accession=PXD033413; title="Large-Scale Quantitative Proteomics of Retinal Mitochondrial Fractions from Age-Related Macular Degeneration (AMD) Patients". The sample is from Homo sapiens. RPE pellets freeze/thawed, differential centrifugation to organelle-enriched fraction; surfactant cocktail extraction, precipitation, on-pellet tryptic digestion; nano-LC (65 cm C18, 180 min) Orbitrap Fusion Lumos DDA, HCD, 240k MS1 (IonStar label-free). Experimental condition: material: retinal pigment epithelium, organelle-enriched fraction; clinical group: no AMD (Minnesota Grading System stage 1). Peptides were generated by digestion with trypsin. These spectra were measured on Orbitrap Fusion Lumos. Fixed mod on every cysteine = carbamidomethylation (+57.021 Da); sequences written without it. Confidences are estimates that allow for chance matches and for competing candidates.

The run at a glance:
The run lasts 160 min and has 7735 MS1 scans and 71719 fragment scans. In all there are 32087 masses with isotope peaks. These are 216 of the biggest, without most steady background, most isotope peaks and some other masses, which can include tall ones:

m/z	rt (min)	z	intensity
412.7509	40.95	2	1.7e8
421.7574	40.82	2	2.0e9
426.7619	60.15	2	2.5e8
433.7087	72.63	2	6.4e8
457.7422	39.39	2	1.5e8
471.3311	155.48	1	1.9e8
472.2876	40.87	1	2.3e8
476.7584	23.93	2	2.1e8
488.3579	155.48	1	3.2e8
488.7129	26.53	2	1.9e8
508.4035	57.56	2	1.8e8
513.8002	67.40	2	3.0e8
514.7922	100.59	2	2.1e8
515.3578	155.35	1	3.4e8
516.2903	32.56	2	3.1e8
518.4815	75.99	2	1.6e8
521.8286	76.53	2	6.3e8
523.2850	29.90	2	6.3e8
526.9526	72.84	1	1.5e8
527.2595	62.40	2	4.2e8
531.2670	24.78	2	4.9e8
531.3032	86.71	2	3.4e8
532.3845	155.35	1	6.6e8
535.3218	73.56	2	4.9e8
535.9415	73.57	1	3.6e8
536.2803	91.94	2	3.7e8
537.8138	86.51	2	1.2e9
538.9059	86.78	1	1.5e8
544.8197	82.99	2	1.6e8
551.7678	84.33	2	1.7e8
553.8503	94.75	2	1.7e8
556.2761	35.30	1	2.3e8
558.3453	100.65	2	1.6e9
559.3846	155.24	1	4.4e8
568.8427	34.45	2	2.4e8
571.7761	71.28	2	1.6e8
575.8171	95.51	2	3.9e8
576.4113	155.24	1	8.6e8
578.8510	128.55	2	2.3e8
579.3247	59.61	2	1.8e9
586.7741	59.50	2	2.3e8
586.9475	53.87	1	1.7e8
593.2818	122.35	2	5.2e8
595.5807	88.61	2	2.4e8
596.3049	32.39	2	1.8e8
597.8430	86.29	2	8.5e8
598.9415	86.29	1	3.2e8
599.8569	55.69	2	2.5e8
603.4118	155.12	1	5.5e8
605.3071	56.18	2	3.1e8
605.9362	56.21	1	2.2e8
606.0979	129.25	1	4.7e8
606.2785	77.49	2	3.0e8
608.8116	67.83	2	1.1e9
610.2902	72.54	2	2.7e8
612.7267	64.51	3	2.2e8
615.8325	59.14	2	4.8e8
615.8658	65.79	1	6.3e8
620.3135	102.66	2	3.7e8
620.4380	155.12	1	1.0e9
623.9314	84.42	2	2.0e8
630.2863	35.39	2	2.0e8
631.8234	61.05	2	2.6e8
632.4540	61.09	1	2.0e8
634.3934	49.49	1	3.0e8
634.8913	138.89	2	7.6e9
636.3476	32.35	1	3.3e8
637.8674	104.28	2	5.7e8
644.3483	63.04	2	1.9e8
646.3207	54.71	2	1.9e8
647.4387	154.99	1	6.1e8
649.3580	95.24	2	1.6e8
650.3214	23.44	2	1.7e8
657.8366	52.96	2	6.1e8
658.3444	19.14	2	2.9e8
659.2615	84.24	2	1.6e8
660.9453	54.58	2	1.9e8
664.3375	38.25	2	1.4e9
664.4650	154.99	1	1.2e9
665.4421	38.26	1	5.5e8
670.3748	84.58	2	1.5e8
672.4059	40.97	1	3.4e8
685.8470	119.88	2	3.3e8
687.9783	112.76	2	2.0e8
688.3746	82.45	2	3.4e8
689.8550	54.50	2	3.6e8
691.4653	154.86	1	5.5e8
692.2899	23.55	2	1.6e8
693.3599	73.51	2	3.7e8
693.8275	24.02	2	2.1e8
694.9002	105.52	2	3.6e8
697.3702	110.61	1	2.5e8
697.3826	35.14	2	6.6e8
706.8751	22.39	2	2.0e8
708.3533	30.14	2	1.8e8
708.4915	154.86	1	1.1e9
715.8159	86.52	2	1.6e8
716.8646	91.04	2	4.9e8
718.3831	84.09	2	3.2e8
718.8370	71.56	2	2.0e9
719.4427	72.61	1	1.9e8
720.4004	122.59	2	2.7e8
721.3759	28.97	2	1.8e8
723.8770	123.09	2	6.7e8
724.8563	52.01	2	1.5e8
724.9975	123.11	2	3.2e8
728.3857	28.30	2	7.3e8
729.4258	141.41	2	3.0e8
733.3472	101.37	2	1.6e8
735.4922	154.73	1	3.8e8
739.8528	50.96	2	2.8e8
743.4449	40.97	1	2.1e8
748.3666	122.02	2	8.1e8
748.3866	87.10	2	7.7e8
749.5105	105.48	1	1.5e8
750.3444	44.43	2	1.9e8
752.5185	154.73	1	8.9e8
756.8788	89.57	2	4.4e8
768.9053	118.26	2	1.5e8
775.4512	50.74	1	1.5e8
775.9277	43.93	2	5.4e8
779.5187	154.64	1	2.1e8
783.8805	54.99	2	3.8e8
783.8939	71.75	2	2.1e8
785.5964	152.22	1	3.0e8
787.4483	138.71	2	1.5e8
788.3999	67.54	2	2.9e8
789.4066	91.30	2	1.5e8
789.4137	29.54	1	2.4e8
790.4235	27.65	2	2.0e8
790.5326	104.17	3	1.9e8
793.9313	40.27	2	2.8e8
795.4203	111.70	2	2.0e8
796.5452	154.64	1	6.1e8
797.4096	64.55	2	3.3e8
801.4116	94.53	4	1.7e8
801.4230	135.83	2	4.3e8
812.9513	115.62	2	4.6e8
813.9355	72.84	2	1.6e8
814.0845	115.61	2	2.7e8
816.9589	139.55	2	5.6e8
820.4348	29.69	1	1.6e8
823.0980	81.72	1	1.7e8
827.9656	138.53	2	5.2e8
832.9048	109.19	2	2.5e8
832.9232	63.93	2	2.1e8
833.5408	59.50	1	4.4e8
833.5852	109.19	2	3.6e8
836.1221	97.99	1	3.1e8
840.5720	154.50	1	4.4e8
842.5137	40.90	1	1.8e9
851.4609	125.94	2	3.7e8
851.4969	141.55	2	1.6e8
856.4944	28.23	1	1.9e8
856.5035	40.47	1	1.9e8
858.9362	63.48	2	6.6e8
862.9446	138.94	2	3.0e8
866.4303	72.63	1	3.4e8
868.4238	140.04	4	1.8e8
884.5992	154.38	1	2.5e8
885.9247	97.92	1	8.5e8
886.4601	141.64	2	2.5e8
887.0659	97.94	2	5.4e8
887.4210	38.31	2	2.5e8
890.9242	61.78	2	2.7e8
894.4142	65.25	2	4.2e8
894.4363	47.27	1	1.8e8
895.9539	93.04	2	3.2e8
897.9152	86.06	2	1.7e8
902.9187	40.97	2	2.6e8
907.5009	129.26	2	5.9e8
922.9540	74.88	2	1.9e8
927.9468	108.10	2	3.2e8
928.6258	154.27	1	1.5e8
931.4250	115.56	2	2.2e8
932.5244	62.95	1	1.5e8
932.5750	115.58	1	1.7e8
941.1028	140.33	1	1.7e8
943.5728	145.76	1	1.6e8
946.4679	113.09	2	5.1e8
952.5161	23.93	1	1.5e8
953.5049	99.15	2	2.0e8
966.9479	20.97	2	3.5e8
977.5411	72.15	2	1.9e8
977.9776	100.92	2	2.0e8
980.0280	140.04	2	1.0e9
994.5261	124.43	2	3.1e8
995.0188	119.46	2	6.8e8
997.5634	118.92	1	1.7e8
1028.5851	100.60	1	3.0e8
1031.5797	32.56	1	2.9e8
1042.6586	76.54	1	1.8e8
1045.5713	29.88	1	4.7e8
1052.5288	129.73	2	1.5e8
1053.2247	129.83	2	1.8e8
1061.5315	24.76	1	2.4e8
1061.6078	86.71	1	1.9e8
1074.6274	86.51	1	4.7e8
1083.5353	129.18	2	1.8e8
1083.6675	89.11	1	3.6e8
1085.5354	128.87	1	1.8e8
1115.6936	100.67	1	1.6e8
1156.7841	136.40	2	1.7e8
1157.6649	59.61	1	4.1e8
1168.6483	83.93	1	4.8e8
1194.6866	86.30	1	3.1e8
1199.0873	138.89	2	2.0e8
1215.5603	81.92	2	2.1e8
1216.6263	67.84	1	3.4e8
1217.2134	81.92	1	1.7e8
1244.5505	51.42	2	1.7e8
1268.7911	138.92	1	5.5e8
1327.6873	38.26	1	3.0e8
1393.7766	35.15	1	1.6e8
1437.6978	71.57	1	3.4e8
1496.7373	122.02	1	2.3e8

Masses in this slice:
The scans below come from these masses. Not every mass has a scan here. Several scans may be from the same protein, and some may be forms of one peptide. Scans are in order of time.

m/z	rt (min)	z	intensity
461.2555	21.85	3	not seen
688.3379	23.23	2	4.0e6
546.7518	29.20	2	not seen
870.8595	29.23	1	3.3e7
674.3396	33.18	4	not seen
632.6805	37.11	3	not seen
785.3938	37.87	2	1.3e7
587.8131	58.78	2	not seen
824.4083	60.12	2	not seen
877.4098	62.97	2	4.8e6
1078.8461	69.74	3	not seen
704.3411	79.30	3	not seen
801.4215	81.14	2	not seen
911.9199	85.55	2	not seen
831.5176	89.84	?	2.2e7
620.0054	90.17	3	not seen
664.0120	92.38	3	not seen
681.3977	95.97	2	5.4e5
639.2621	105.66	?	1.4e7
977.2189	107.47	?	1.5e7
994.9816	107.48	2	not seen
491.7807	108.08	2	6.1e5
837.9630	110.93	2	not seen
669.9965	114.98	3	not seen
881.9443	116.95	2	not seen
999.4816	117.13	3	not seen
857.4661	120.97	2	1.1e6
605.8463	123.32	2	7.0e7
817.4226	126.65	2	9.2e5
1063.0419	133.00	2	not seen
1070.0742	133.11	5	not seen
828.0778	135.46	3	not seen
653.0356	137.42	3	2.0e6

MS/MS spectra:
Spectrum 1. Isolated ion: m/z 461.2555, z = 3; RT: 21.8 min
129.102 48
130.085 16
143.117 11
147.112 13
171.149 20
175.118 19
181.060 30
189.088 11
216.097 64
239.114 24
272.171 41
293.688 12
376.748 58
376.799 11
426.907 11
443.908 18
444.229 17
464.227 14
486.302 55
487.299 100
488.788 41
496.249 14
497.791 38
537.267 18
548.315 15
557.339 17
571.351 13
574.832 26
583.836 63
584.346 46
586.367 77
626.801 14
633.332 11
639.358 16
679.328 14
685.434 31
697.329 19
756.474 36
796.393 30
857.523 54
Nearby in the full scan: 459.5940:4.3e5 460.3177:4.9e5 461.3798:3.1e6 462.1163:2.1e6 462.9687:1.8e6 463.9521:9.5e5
Labelled peaks: 175.12 is y1 | 272.17 is y2 | 487.30 is y4 | 586.37 is y5 | 293.69 is y5++ | 685.43 is y6 | 756.47 is y7 | 857.52 is y8 | 497.79 is y9++ | 548.32 is y10++ | 583.84 is y11++ | 216.10 is b2 | 697.33 is b7 | 796.39 is b8 | 488.79 is y9-H2O++ | 574.83 is y11-H2O++ | 639.36 is y12-NH3++ | 239.11 is internal TH
Matches: {"SQATHTAVVSKPR": "99%"}

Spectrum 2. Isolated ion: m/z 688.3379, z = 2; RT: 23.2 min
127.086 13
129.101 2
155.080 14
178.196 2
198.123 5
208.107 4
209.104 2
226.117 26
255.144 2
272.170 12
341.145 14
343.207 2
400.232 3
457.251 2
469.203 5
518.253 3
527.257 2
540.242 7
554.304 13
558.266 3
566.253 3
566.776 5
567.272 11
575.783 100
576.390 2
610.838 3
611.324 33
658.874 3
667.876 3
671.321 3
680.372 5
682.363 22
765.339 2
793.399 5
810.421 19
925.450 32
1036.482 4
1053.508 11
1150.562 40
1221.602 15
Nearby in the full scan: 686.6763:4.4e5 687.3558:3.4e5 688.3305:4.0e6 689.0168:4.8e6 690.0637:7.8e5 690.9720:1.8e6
Labelled peaks: 272.17 is y2 | 343.21 is y3 | 400.23 is y4 | 457.25 is y5 | 554.30 is y6 | 611.32 is y7 | 682.36 is y8 | 810.42 is y9 | 925.45 is y10 | 1053.51 is y11 | 527.26 is y11++ | 1150.56 is y12 | 575.78 is y12++ | 1221.60 is y13 | 155.08 is b2 | 226.12 is b3 | 566.25 is b6 | 765.34 is b8 | 255.14 is y2-NH3 | 793.40 is y9-NH3 | 1036.48 is y11-NH3 | 518.25 is y11-H2O++ | 566.78 is y12-H2O++ | 567.27 is y12-NH3++ | 208.11 is b3-H2O | 127.09 is a2 | 198.12 is a3 | 341.15 is internal PQD | 469.20 is internal PQDQ | 540.24 is internal PQDQA
Matches: {"GPAPQDQAGPGGAPR": "99%"}

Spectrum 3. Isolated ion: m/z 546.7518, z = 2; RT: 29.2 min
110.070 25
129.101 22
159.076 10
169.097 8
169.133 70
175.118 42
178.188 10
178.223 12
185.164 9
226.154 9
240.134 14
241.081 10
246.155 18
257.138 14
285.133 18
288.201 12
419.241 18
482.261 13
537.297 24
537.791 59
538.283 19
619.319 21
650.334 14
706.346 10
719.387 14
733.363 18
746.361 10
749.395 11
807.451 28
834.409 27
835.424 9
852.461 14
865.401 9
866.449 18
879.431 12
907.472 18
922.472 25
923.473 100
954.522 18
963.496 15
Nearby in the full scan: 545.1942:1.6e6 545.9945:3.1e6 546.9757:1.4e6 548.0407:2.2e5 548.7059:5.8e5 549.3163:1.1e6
Labelled peaks: 175.12 is y1 | 288.20 is y2 | 419.24 is y3 | 619.32 is y5 | 733.36 is y6 | 834.41 is y7 | 241.08 is b2-H2O
Matches: {"EETNAEMLR": "99%"}

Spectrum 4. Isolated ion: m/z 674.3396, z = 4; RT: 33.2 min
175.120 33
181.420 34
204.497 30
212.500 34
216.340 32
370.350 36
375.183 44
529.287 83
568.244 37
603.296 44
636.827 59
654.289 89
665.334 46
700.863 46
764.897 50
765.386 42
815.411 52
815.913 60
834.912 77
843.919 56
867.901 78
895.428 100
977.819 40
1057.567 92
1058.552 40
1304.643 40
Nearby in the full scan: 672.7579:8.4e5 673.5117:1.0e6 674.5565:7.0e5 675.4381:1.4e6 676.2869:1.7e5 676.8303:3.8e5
Labelled peaks: 175.12 is y1 | 1057.57 is y9 | 529.29 is y9++ | 636.83 is y12++ | 700.86 is y14++ | 764.90 is y16++ | 815.41 is y17++ | 843.92 is y18++ | 654.29 is b7 | 895.43 is b9 | 834.91 is y18-H2O++ | 375.18 is b8-H2O++ | 603.30 is b13-H2O++ | 815.91 is y17++ isotope
Matches: {"SHSSPASLQLGTGAGAAGSPAQQHAHLR": "90%"}

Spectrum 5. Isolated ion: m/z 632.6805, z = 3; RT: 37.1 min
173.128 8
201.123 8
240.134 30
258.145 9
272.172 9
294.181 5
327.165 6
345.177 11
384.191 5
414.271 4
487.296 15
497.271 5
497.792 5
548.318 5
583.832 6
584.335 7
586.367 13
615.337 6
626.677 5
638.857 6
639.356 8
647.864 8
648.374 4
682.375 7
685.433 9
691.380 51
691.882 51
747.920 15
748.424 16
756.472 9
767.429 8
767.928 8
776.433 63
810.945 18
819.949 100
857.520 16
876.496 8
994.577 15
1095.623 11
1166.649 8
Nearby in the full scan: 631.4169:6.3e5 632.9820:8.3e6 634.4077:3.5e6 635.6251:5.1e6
Relative to scan 1, the neutral mass is about 514.28 Da heavier. Shared peaks include scan 1's y4, y5, y6, y7, y8, y9++, y10++ and y11++.
Labelled peaks: 272.17 is y2 | 487.30 is y4 | 586.37 is y5 | 685.43 is y6 | 756.47 is y7 | 857.52 is y8 | 994.58 is y9 | 497.79 is y9++ | 1095.62 is y10 | 548.32 is y10++ | 583.83 is y11++ | 647.86 is y12++ | 691.38 is y13++ | 747.92 is y14++ | 776.43 is y15++ | 819.95 is y16++ | 876.50 is y17++ | 258.15 is b3 | 345.18 is b4 | 638.86 is y12-H2O++ | 639.36 is y12-NH3++ | 682.38 is y13-H2O++ | 767.43 is y15-H2O++ | 810.95 is y16-H2O++ | 240.13 is b3-H2O | 327.17 is b4-H2O | 384.19 is b5-H2O | 497.27 is b6-H2O | 626.68 is p-H2O+++ | 173.13 is internal SL-CO | 201.12 is internal SL | 414.27 is internal VVSK | 584.34 is y11++ isotope | 691.88 is y13++ isotope | 748.42 is y14++ isotope | 767.93 is y15-H2O++ isotope
Matches: {"GSLSGLSQATHTAVVSKPR": "99%"}

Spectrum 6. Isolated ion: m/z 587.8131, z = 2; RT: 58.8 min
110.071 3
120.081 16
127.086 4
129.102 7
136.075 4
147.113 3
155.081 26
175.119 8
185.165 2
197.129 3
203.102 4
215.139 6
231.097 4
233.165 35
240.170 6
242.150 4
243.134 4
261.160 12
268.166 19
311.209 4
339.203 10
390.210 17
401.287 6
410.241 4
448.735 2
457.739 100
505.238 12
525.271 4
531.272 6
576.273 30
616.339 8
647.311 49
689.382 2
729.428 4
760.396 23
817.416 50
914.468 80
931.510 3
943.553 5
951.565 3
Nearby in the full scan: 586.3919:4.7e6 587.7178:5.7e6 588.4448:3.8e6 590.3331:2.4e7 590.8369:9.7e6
Labelled peaks: 175.12 is y1 | 390.21 is y3 | 505.24 is y4 | 576.27 is y5 | 647.31 is y6 | 760.40 is y7 | 817.42 is y8 | 914.47 is y9 | 457.74 is y9++ | 531.27 is y10++ | 261.16 is b2 | 448.74 is y9-H2O++ | 233.17 is a2 | 127.09 is internal PG-CO | 155.08 is internal PG | 242.15 is internal GLA | 268.17 is internal PGL | 339.20 is internal PGLA | 410.24 is internal PGLAA | 525.27 is internal PGLAAD | 120.08 is Imm-F
Matches: {"IFPGLAADQSR": "99%"}

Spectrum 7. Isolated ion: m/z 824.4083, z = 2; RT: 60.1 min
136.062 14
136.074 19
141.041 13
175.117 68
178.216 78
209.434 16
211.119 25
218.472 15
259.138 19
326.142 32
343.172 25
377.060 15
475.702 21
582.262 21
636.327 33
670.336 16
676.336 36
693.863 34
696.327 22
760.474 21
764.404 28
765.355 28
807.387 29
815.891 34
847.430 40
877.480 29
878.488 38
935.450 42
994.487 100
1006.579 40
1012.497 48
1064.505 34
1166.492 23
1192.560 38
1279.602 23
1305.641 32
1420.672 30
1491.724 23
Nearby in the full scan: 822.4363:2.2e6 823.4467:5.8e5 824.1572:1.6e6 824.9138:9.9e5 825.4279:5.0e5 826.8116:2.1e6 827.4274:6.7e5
Labelled peaks: 175.12 is y1 | 765.36 is y6 | 935.45 is y8 | 1064.51 is y9 | 1192.56 is y10 | 1305.64 is y11 | 1420.67 is y12 | 343.17 is b3 | 1012.50 is b9 | 259.14 is y2-NH3 | 211.12 is b2-NH3 | 326.14 is b3-NH3 | 696.33 is b6-NH3 | 994.49 is b9-H2O | 815.89 is p-NH3++
Matches: {"ARDIQEAVESCLTR": "99%"}

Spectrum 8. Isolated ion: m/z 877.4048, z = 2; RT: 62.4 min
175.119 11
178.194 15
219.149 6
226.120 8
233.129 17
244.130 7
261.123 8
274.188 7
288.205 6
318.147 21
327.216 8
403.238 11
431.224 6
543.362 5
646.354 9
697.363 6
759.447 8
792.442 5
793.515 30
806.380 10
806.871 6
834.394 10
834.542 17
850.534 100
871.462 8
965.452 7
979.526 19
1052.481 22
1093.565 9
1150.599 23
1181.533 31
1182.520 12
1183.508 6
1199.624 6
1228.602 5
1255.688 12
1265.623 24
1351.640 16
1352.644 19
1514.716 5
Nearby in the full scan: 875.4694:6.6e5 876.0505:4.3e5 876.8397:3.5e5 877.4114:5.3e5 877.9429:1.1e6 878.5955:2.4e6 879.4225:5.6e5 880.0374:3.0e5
Labelled peaks: 175.12 is y1 | 274.19 is y2 | 403.24 is y3 | 834.39 is y7 | 965.45 is y8 | 1052.48 is y9 | 1181.53 is y10 | 1351.64 is y12 | 1514.72 is y13 | 806.38 is y14++ | 318.15 is internal PYG | 1352.64 is y12 isotope
Matches: {"AAPYGIESMSQDTEVR": "99%"}

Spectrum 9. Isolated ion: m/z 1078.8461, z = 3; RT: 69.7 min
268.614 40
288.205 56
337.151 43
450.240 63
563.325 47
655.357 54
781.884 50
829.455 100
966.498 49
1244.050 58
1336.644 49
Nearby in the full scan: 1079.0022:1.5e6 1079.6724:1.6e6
Labelled peaks: 288.21 is y2 | 829.46 is y9 | 966.50 is y10 | 781.88 is y16++ | 337.15 is b4 | 450.24 is b5 | 563.33 is b6
Matches: {"(pyro)-QAPGLLWDASHQQEQPTSSSHHGGAGAVEIR": "60%", "other": "40%"}

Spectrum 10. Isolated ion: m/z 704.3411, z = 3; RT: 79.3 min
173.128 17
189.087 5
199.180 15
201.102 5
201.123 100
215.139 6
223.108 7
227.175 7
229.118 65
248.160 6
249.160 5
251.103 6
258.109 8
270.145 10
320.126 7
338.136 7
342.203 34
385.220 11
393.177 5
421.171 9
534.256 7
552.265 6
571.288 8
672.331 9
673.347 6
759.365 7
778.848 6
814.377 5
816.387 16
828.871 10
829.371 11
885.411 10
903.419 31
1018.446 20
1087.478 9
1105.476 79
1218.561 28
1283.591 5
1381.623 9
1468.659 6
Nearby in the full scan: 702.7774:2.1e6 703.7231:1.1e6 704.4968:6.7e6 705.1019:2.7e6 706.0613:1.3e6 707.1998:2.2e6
Labelled peaks: 248.16 is y2 | 385.22 is y3 | 571.29 is y5 | 672.33 is y6 | 759.37 is y7 | 816.39 is y8 | 903.42 is y9 | 1018.45 is y10 | 1105.48 is y11 | 1218.56 is y12 | 1381.62 is y13 | 1468.66 is y14 | 828.87 is y16++ | 885.41 is y17++ | 229.12 is b2 | 342.20 is b3 | 201.12 is a2 | 189.09 is internal TS | 199.18 is internal LL-CO | 215.14 is internal LT | 223.11 is internal SY-CO | 227.18 is internal LL | 251.10 is internal SY | 320.13 is internal SSY-H2O | 338.14 is internal SSY | 829.37 is y16++ isotope
Matches: {"DLLLTSSYLSDSGSTGEHTK": "99%"}

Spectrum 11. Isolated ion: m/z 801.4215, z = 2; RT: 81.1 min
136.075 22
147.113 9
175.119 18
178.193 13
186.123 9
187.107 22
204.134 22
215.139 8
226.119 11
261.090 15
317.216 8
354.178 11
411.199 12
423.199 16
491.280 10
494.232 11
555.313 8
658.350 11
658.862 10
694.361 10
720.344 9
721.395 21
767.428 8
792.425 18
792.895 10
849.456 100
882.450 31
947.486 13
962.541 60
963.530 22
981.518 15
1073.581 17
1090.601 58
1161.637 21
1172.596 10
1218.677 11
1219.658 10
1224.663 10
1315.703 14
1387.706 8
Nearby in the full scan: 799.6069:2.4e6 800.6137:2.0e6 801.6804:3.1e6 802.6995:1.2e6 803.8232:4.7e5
Labelled peaks: 175.12 is y1 | 721.40 is y6 | 792.43 is y7 | 849.46 is y8 | 962.54 is y9 | 1090.60 is y10 | 1161.64 is y11 | 1218.68 is y12 | 1315.70 is y13 | 658.35 is y13++ | 1073.58 is y10-NH3 | 423.20 is b6-H2O | 494.23 is b7-H2O | 792.90 is p-NH3++ | 226.12 is internal PGA | 354.18 is internal PGAQ
Matches: {"ATGGPGAQLGASFLQAR": "99%"}

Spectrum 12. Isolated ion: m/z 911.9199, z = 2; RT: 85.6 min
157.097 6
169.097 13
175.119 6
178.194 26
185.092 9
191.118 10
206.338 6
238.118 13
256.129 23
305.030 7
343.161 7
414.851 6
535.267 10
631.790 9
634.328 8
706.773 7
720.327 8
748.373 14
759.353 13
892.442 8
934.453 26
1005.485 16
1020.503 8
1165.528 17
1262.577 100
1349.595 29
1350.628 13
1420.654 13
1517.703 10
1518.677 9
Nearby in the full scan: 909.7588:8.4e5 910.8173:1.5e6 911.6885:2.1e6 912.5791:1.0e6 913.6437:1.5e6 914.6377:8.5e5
Labelled peaks: 175.12 is y1 | 535.27 is y4 | 634.33 is y5 | 748.37 is y6 | 934.45 is y7 | 1005.49 is y8 | 1165.53 is y9 | 1262.58 is y10 | 631.79 is y10++ | 1349.60 is y11 | 1420.65 is y12 | 1517.70 is y13 | 759.35 is y13++ | 191.12 is a2 | 157.10 is internal SP-CO | 169.10 is internal PA | 185.09 is internal SP | 238.12 is internal SPA-H2O | 256.13 is internal SPA | 343.16 is internal SPAS
Matches: {"AFSPASPCAWNVCVTR": "99%"}

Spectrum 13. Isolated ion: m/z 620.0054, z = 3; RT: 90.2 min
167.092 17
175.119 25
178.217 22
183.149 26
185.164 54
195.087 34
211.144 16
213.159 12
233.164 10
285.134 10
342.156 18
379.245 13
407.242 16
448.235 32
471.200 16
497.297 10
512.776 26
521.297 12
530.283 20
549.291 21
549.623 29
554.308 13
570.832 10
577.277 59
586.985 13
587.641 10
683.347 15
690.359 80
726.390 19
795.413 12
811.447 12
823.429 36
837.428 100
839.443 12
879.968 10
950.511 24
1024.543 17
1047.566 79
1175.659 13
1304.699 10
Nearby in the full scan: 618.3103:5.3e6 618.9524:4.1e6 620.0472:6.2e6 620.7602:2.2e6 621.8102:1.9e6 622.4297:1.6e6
Labelled peaks: 175.12 is y1 | 448.24 is y3 | 577.28 is y4 | 690.36 is y5 | 837.43 is y6 | 950.51 is y7 | 1047.57 is y8 | 1175.66 is y9 | 1304.70 is y10 | 726.39 is y11++ | 530.28 is y12+++ | 823.43 is y13++ | 549.29 is y13+++ | 879.97 is y14++ | 586.99 is y14+++ | 213.16 is b2 | 407.24 is b4 | 554.31 is b5 | 683.35 is b6 | 811.45 is b7 | 185.16 is a2 | 379.25 is a4 | 167.09 is internal GH-CO | 183.15 is internal PL-CO | 195.09 is internal GH | 211.14 is internal PL | 285.13 is internal HF | 342.16 is internal GHF | 471.20 is internal GHFE | 549.62 is y13+++ isotope
Matches: {"VLGHFEKPLFLELCR": "99%"}

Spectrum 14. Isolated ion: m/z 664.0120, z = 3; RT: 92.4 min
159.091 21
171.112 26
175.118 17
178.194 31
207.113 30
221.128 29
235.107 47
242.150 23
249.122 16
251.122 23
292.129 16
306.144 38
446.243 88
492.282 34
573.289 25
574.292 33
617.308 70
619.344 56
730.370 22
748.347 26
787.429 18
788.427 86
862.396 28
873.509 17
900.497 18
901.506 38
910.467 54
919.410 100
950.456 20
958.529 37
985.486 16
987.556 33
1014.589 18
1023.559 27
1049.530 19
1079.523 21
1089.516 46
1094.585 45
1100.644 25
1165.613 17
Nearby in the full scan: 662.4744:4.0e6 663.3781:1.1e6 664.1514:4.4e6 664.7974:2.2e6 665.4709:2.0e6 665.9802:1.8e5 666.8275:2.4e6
Labelled peaks: 446.24 is y4 | 617.31 is y6 | 748.35 is y7 | 862.40 is y8 | 919.41 is y9 | 1089.52 is y11 | 788.43 is b8 | 901.51 is b9 | 958.53 is b10
Matches: {"ASKTPVGFIGLGNMGNPMAK": "90%"}

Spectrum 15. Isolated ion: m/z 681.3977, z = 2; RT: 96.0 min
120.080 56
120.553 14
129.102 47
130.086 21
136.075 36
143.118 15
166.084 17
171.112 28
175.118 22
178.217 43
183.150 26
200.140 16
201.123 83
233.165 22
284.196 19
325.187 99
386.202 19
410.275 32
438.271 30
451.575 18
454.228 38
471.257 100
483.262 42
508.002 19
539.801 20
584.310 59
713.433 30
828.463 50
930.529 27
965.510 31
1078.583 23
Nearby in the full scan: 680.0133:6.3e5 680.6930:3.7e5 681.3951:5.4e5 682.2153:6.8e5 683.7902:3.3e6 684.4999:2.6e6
Labelled peaks: 175.12 is y1 | 713.43 is y6 | 828.46 is y7 | 965.51 is y8 | 483.26 is y8++ | 1078.58 is y9 | 539.80 is y9++ | 171.11 is b2 | 284.20 is b3 | 325.19 is b6++ | 143.12 is a2
Matches: {"GLLLHDSIQIPR": "99%"}

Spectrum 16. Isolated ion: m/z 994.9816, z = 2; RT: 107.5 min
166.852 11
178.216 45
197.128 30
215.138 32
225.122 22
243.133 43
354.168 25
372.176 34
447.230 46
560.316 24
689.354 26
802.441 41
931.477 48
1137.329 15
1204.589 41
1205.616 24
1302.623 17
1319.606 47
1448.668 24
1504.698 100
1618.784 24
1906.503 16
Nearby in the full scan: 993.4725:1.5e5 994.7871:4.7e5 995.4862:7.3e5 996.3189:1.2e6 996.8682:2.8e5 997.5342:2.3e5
Labelled peaks: 447.23 is y4 | 560.32 is y5 | 689.35 is y6 | 802.44 is y7 | 931.48 is y8 | 1204.59 is y10 | 1319.61 is y11 | 1504.70 is y13 | 243.13 is b2 | 372.18 is b3 | 225.12 is b2-H2O | 354.17 is b3-H2O | 215.14 is a2
Matches: {"ELEIGQDCLELELGQSR": "99%"}

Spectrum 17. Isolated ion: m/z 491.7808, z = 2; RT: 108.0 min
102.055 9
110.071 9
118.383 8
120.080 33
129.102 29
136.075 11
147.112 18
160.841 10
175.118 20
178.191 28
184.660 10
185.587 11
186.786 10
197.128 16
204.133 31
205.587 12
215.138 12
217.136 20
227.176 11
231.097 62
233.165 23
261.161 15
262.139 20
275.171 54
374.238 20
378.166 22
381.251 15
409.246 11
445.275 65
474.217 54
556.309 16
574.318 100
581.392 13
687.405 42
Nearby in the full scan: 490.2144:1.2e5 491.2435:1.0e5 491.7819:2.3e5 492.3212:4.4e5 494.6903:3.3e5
Labelled peaks: 147.11 is y1 | 204.13 is y2 | 275.17 is y3 | 374.24 is y4 | 445.28 is y5 | 574.32 is y6 | 687.41 is y7 | 409.25 is b4 | 129.10 is y1-H2O | 556.31 is y6-H2O | 381.25 is a4 | 227.18 is internal LL | 102.06 is Imm-E
Matches: {"(pyro)-QALLEAVAGK": "99%"}

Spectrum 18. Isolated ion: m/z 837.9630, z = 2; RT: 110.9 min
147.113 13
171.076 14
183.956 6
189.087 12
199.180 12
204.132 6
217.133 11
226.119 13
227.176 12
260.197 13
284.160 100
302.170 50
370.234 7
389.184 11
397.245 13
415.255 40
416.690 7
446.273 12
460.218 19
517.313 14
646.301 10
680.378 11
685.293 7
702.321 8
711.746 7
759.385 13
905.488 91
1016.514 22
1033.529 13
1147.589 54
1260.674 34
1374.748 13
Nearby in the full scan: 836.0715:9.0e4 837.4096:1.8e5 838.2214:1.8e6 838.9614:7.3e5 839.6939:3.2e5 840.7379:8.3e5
Labelled peaks: 147.11 is y1 | 260.20 is y2 | 446.27 is y3 | 517.31 is y4 | 680.38 is y5 | 905.49 is y7 | 1147.59 is y9 | 1260.67 is y10 | 189.09 is b2 | 302.17 is b3 | 415.26 is b4 | 1016.51 is y8-NH3 | 171.08 is b2-H2O | 284.16 is b3-H2O | 397.25 is b4-H2O | 199.18 is internal LL-CO | 226.12 is internal QP | 227.18 is internal LL | 389.18 is internal PQY | 460.22 is internal PQYA | 646.30 is internal PQYAW | 759.39 is internal PQYAWL
Matches: {"STLLINQPQYAWLK": "99%"}

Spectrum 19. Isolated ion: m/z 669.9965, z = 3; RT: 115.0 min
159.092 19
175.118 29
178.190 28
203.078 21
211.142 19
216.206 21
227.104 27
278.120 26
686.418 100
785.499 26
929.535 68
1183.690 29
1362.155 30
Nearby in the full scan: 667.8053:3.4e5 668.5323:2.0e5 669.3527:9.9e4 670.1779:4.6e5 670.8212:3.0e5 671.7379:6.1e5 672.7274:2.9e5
Labelled peaks: 175.12 is y1 | 686.42 is y6 | 785.50 is y7 | 929.54 is y9 | 227.10 is internal PE
Matches: {"(pyro)-QAAECGPEPGVSGVGELIVR": "60%", "other": "40%"}

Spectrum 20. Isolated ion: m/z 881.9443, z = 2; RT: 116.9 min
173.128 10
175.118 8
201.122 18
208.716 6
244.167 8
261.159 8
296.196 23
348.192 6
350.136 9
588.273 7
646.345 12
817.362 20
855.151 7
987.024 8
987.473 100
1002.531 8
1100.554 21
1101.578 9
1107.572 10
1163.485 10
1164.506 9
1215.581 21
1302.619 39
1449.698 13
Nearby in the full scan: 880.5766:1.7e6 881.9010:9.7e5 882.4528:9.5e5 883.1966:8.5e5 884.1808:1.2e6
Labelled peaks: 175.12 is y1 | 646.35 is y5 | 987.47 is y8 | 1100.55 is y9 | 1215.58 is y10 | 1302.62 is y11 | 1449.70 is y12 | 201.12 is b2 | 296.20 is b3-H2O | 173.13 is a2 | 261.16 is internal LF | 348.19 is internal SLF | 350.14 is internal FSD
Matches: {"LSLFSDLPEDTELQR": "99%"}

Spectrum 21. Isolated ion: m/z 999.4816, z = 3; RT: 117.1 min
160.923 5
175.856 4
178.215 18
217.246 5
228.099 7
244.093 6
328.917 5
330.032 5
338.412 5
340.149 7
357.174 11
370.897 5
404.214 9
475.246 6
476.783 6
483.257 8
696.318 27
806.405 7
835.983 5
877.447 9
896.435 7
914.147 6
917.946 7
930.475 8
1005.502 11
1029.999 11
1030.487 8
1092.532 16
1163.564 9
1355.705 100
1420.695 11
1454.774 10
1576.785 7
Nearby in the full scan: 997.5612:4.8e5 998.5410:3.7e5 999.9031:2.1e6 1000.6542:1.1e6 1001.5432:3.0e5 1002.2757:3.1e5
Labelled peaks: 404.21 is y4 | 475.25 is y5 | 806.41 is y8 | 877.45 is y9 | 1005.50 is y11 | 1092.53 is y12 | 1163.56 is y13 | 1030.00 is y21++ | 340.15 is b3 | 696.32 is b6 | 1420.70 is b12 | 930.48 is y10-H2O | 357.17 is internal ELN | 483.26 is internal PEKQ
Matches: {"(pyro)-EVELNELEPEKQPMNAASGAAMSLAGAEK": "35%", "other": "65%"}

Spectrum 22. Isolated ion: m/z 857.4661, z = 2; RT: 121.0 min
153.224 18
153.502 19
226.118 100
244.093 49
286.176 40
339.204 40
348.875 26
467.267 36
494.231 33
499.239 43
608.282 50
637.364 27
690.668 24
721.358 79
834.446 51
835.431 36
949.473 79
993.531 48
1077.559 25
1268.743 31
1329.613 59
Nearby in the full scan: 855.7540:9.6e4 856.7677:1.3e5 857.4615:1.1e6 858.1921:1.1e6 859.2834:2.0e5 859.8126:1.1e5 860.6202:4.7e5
Labelled peaks: 494.23 is y4 | 721.36 is y6 | 1077.56 is y10 | 637.36 is b6
Matches: {"LAHTTLTLAAVQDGFR": "35%", "other": "65%"}

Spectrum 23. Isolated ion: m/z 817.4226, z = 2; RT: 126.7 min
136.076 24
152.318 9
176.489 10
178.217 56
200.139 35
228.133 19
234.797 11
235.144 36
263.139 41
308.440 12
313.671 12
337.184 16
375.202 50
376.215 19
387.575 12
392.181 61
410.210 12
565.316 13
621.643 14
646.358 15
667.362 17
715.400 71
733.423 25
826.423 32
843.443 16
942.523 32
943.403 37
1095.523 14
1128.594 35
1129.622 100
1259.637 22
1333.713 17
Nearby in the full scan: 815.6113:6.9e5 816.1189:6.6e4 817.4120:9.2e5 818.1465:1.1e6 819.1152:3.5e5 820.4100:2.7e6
Labelled peaks: 376.22 is y3 | 715.40 is y6 | 843.44 is y7 | 942.52 is y8 | 1128.59 is y9 | 1259.64 is y10 | 228.13 is b2 | 375.20 is b3 | 826.42 is y7-NH3 | 200.14 is a2
Matches: {"NLFMWVQPEITQK": "99%"}

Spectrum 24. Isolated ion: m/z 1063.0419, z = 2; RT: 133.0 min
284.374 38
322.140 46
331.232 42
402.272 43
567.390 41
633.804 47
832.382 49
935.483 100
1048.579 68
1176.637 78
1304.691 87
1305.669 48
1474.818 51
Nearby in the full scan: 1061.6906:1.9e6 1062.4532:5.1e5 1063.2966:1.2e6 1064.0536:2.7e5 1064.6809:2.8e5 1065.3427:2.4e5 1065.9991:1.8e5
Labelled peaks: 331.23 is y3 | 402.27 is y4 | 935.48 is y8 | 1048.58 is y9 | 1176.64 is y10 | 1304.69 is y11 | 1474.82 is y13 | 322.14 is internal TYG
Matches: {"VTYGTEGLQQLQEFEAAIK": "90%"}

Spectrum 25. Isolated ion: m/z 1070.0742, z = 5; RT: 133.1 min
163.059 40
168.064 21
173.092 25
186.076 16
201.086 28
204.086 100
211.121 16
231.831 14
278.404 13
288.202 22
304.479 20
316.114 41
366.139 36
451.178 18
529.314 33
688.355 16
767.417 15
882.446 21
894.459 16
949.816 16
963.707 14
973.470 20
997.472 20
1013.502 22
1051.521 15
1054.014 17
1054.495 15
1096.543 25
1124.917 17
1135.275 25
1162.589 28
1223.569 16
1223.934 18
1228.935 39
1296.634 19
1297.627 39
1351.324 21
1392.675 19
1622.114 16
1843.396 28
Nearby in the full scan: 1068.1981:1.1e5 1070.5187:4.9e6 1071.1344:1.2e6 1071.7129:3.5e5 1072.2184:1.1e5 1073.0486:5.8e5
Labelled peaks: 529.31 is y4 | 767.42 is y6 | 882.45 is y7 | 997.47 is y8 | 1096.54 is y9 | 201.09 is b2 | 316.11 is b3 | 173.09 is a2 | 168.06 is HexNAc-2H2O oxonium | 186.08 is HexNAc-H2O oxonium | 204.09 is HexNAc oxonium | 366.14 is HexHexNAc oxonium | 1228.94 is Y1+++ | 1296.63 is Y2+++
Matches: {"AEDYGPVEVISHWHPN(HexNAc2Hex9)ITINIVDDHTPWVK": "90%"}

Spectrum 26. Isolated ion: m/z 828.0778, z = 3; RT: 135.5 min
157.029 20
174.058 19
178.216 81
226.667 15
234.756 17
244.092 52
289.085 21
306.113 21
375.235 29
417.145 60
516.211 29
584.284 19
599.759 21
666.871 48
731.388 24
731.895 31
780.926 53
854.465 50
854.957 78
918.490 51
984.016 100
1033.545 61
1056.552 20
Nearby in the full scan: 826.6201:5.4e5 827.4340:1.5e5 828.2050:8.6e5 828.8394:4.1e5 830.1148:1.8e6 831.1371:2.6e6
Labelled peaks: 375.24 is y3 | 666.87 is y11++ | 731.39 is y12++ | 780.93 is y13++ | 854.47 is y14++ | 918.49 is y15++ | 984.02 is y16++ | 1033.55 is y17++ | 174.06 is b1 | 289.09 is b2 | 417.15 is b3 | 516.21 is b4 | 244.09 is internal DQ | 731.90 is y12++ isotope
Matches: {"(ac)-MDQVMQFVEPSRQFVKDSIR": "99%"}

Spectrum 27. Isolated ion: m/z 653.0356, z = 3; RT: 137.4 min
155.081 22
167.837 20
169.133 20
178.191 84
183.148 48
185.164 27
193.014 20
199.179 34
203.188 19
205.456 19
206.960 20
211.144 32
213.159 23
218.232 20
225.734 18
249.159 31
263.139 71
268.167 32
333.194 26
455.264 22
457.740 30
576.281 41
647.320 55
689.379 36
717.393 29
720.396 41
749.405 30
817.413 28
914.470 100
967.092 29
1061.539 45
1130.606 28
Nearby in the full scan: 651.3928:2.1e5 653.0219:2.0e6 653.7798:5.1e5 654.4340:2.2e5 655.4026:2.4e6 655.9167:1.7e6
Against scan 6, this peptide measures about 782.47 Da heavier. The peaks in common include scan 6's y5, y6, y8, y9 and y9++.
Labelled peaks: 576.28 is y5 | 647.32 is y6 | 817.41 is y8 | 914.47 is y9 | 457.74 is y9++ | 1061.54 is y10 | 455.26 is b4 | 268.17 is internal PGL
Matches: {"MPILISKIFPGLAADQSR": "90%"}

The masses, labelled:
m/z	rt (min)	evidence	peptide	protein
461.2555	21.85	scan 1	SQATHTAVVSKPR	TMCC2
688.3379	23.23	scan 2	GPAPQDQAGPGGAPR	CLPTM1
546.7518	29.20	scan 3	EETNAEMLR	GRAMD4
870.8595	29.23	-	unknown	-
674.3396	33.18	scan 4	SHSSPASLQLGTGAGAAGSPAQQHAHLR	WWTR1
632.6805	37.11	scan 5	GSLSGLSQATHTAVVSKPR	TMCC2
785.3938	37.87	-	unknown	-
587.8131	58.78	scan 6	IFPGLAADQSR	SNTB2
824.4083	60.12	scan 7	ARDIQEAVESCLTR	TMCC2
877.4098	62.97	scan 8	AAPYGIESMSQDTEVR	PTPN1
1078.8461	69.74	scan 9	(pyro)-QAPGLLWDASHQQEQPTSSSHHGGAGAVEIR (uncertain)	BAD, if the peptide is right
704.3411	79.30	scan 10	DLLLTSSYLSDSGSTGEHTK	SLC3A2
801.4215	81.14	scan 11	ATGGPGAQLGASFLQAR	CLN6
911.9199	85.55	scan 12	AFSPASPCAWNVCVTR	a variant or close relative of PPP6R2
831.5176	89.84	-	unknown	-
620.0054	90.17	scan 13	VLGHFEKPLFLELCR	PNPLA6
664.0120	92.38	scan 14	ASKTPVGFIGLGNMGNPMAK	HIBADH
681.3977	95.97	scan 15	GLLLHDSIQIPR	DMD
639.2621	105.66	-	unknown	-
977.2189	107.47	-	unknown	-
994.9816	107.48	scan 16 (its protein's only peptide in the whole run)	ELEIGQDCLELELGQSR	TJAP1 (rests on one peptide)
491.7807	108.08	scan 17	(pyro)-QALLEAVAGK	TRAPPC12
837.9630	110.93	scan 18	STLLINQPQYAWLK	ALDH7A1
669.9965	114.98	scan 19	(pyro)-QAAECGPEPGVSGVGELIVR (uncertain)	RDH14, if the peptide is right
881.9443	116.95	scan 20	LSLFSDLPEDTELQR	RTKN
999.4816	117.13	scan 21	(pyro)-EVELNELEPEKQPMNAASGAAMSLAGAEK (only a guess)	SLC3A2, if the peptide is right
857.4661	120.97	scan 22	LAHTTLTLAAVQDGFR (only a guess)	RTKN, if the peptide is right
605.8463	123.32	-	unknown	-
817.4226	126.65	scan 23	NLFMWVQPEITQK	GRAMD4
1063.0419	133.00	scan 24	VTYGTEGLQQLQEFEAAIK	AKAP9
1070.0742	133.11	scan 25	AEDYGPVEVISHWHPN(HexNAc2Hex9)ITINIVDDHTPWVK	CLPTM1
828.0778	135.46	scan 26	(ac)-MDQVMQFVEPSRQFVKDSIR	SEC61G
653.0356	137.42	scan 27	MPILISKIFPGLAADQSR	SNTB2

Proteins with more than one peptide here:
- Scans 1, 5 and 7: 3 peptides of Transmembrane and coiled-coil domains protein 2 (TMCC2, O75069). These scans cover residues 408-426 and 602-615 of its 709 residues.
- Scans 2 and 25: 2 peptides of Putative lipid scramblase CLPTM1 (CLPTM1, O96005). These scans cover residues 76-90 and 226-255 of its 669 residues.
- Scans 3 and 23: 2 peptides of GRAM domain-containing protein 4 (GRAMD4, Q6IC98). These scans cover residues 103-111 and 325-337 of its 578 residues.
- Scans 6 and 27: 2 peptides of Beta-2-syntrophin (SNTB2, Q13425). These scans cover residues 138-155 of its 540 residues.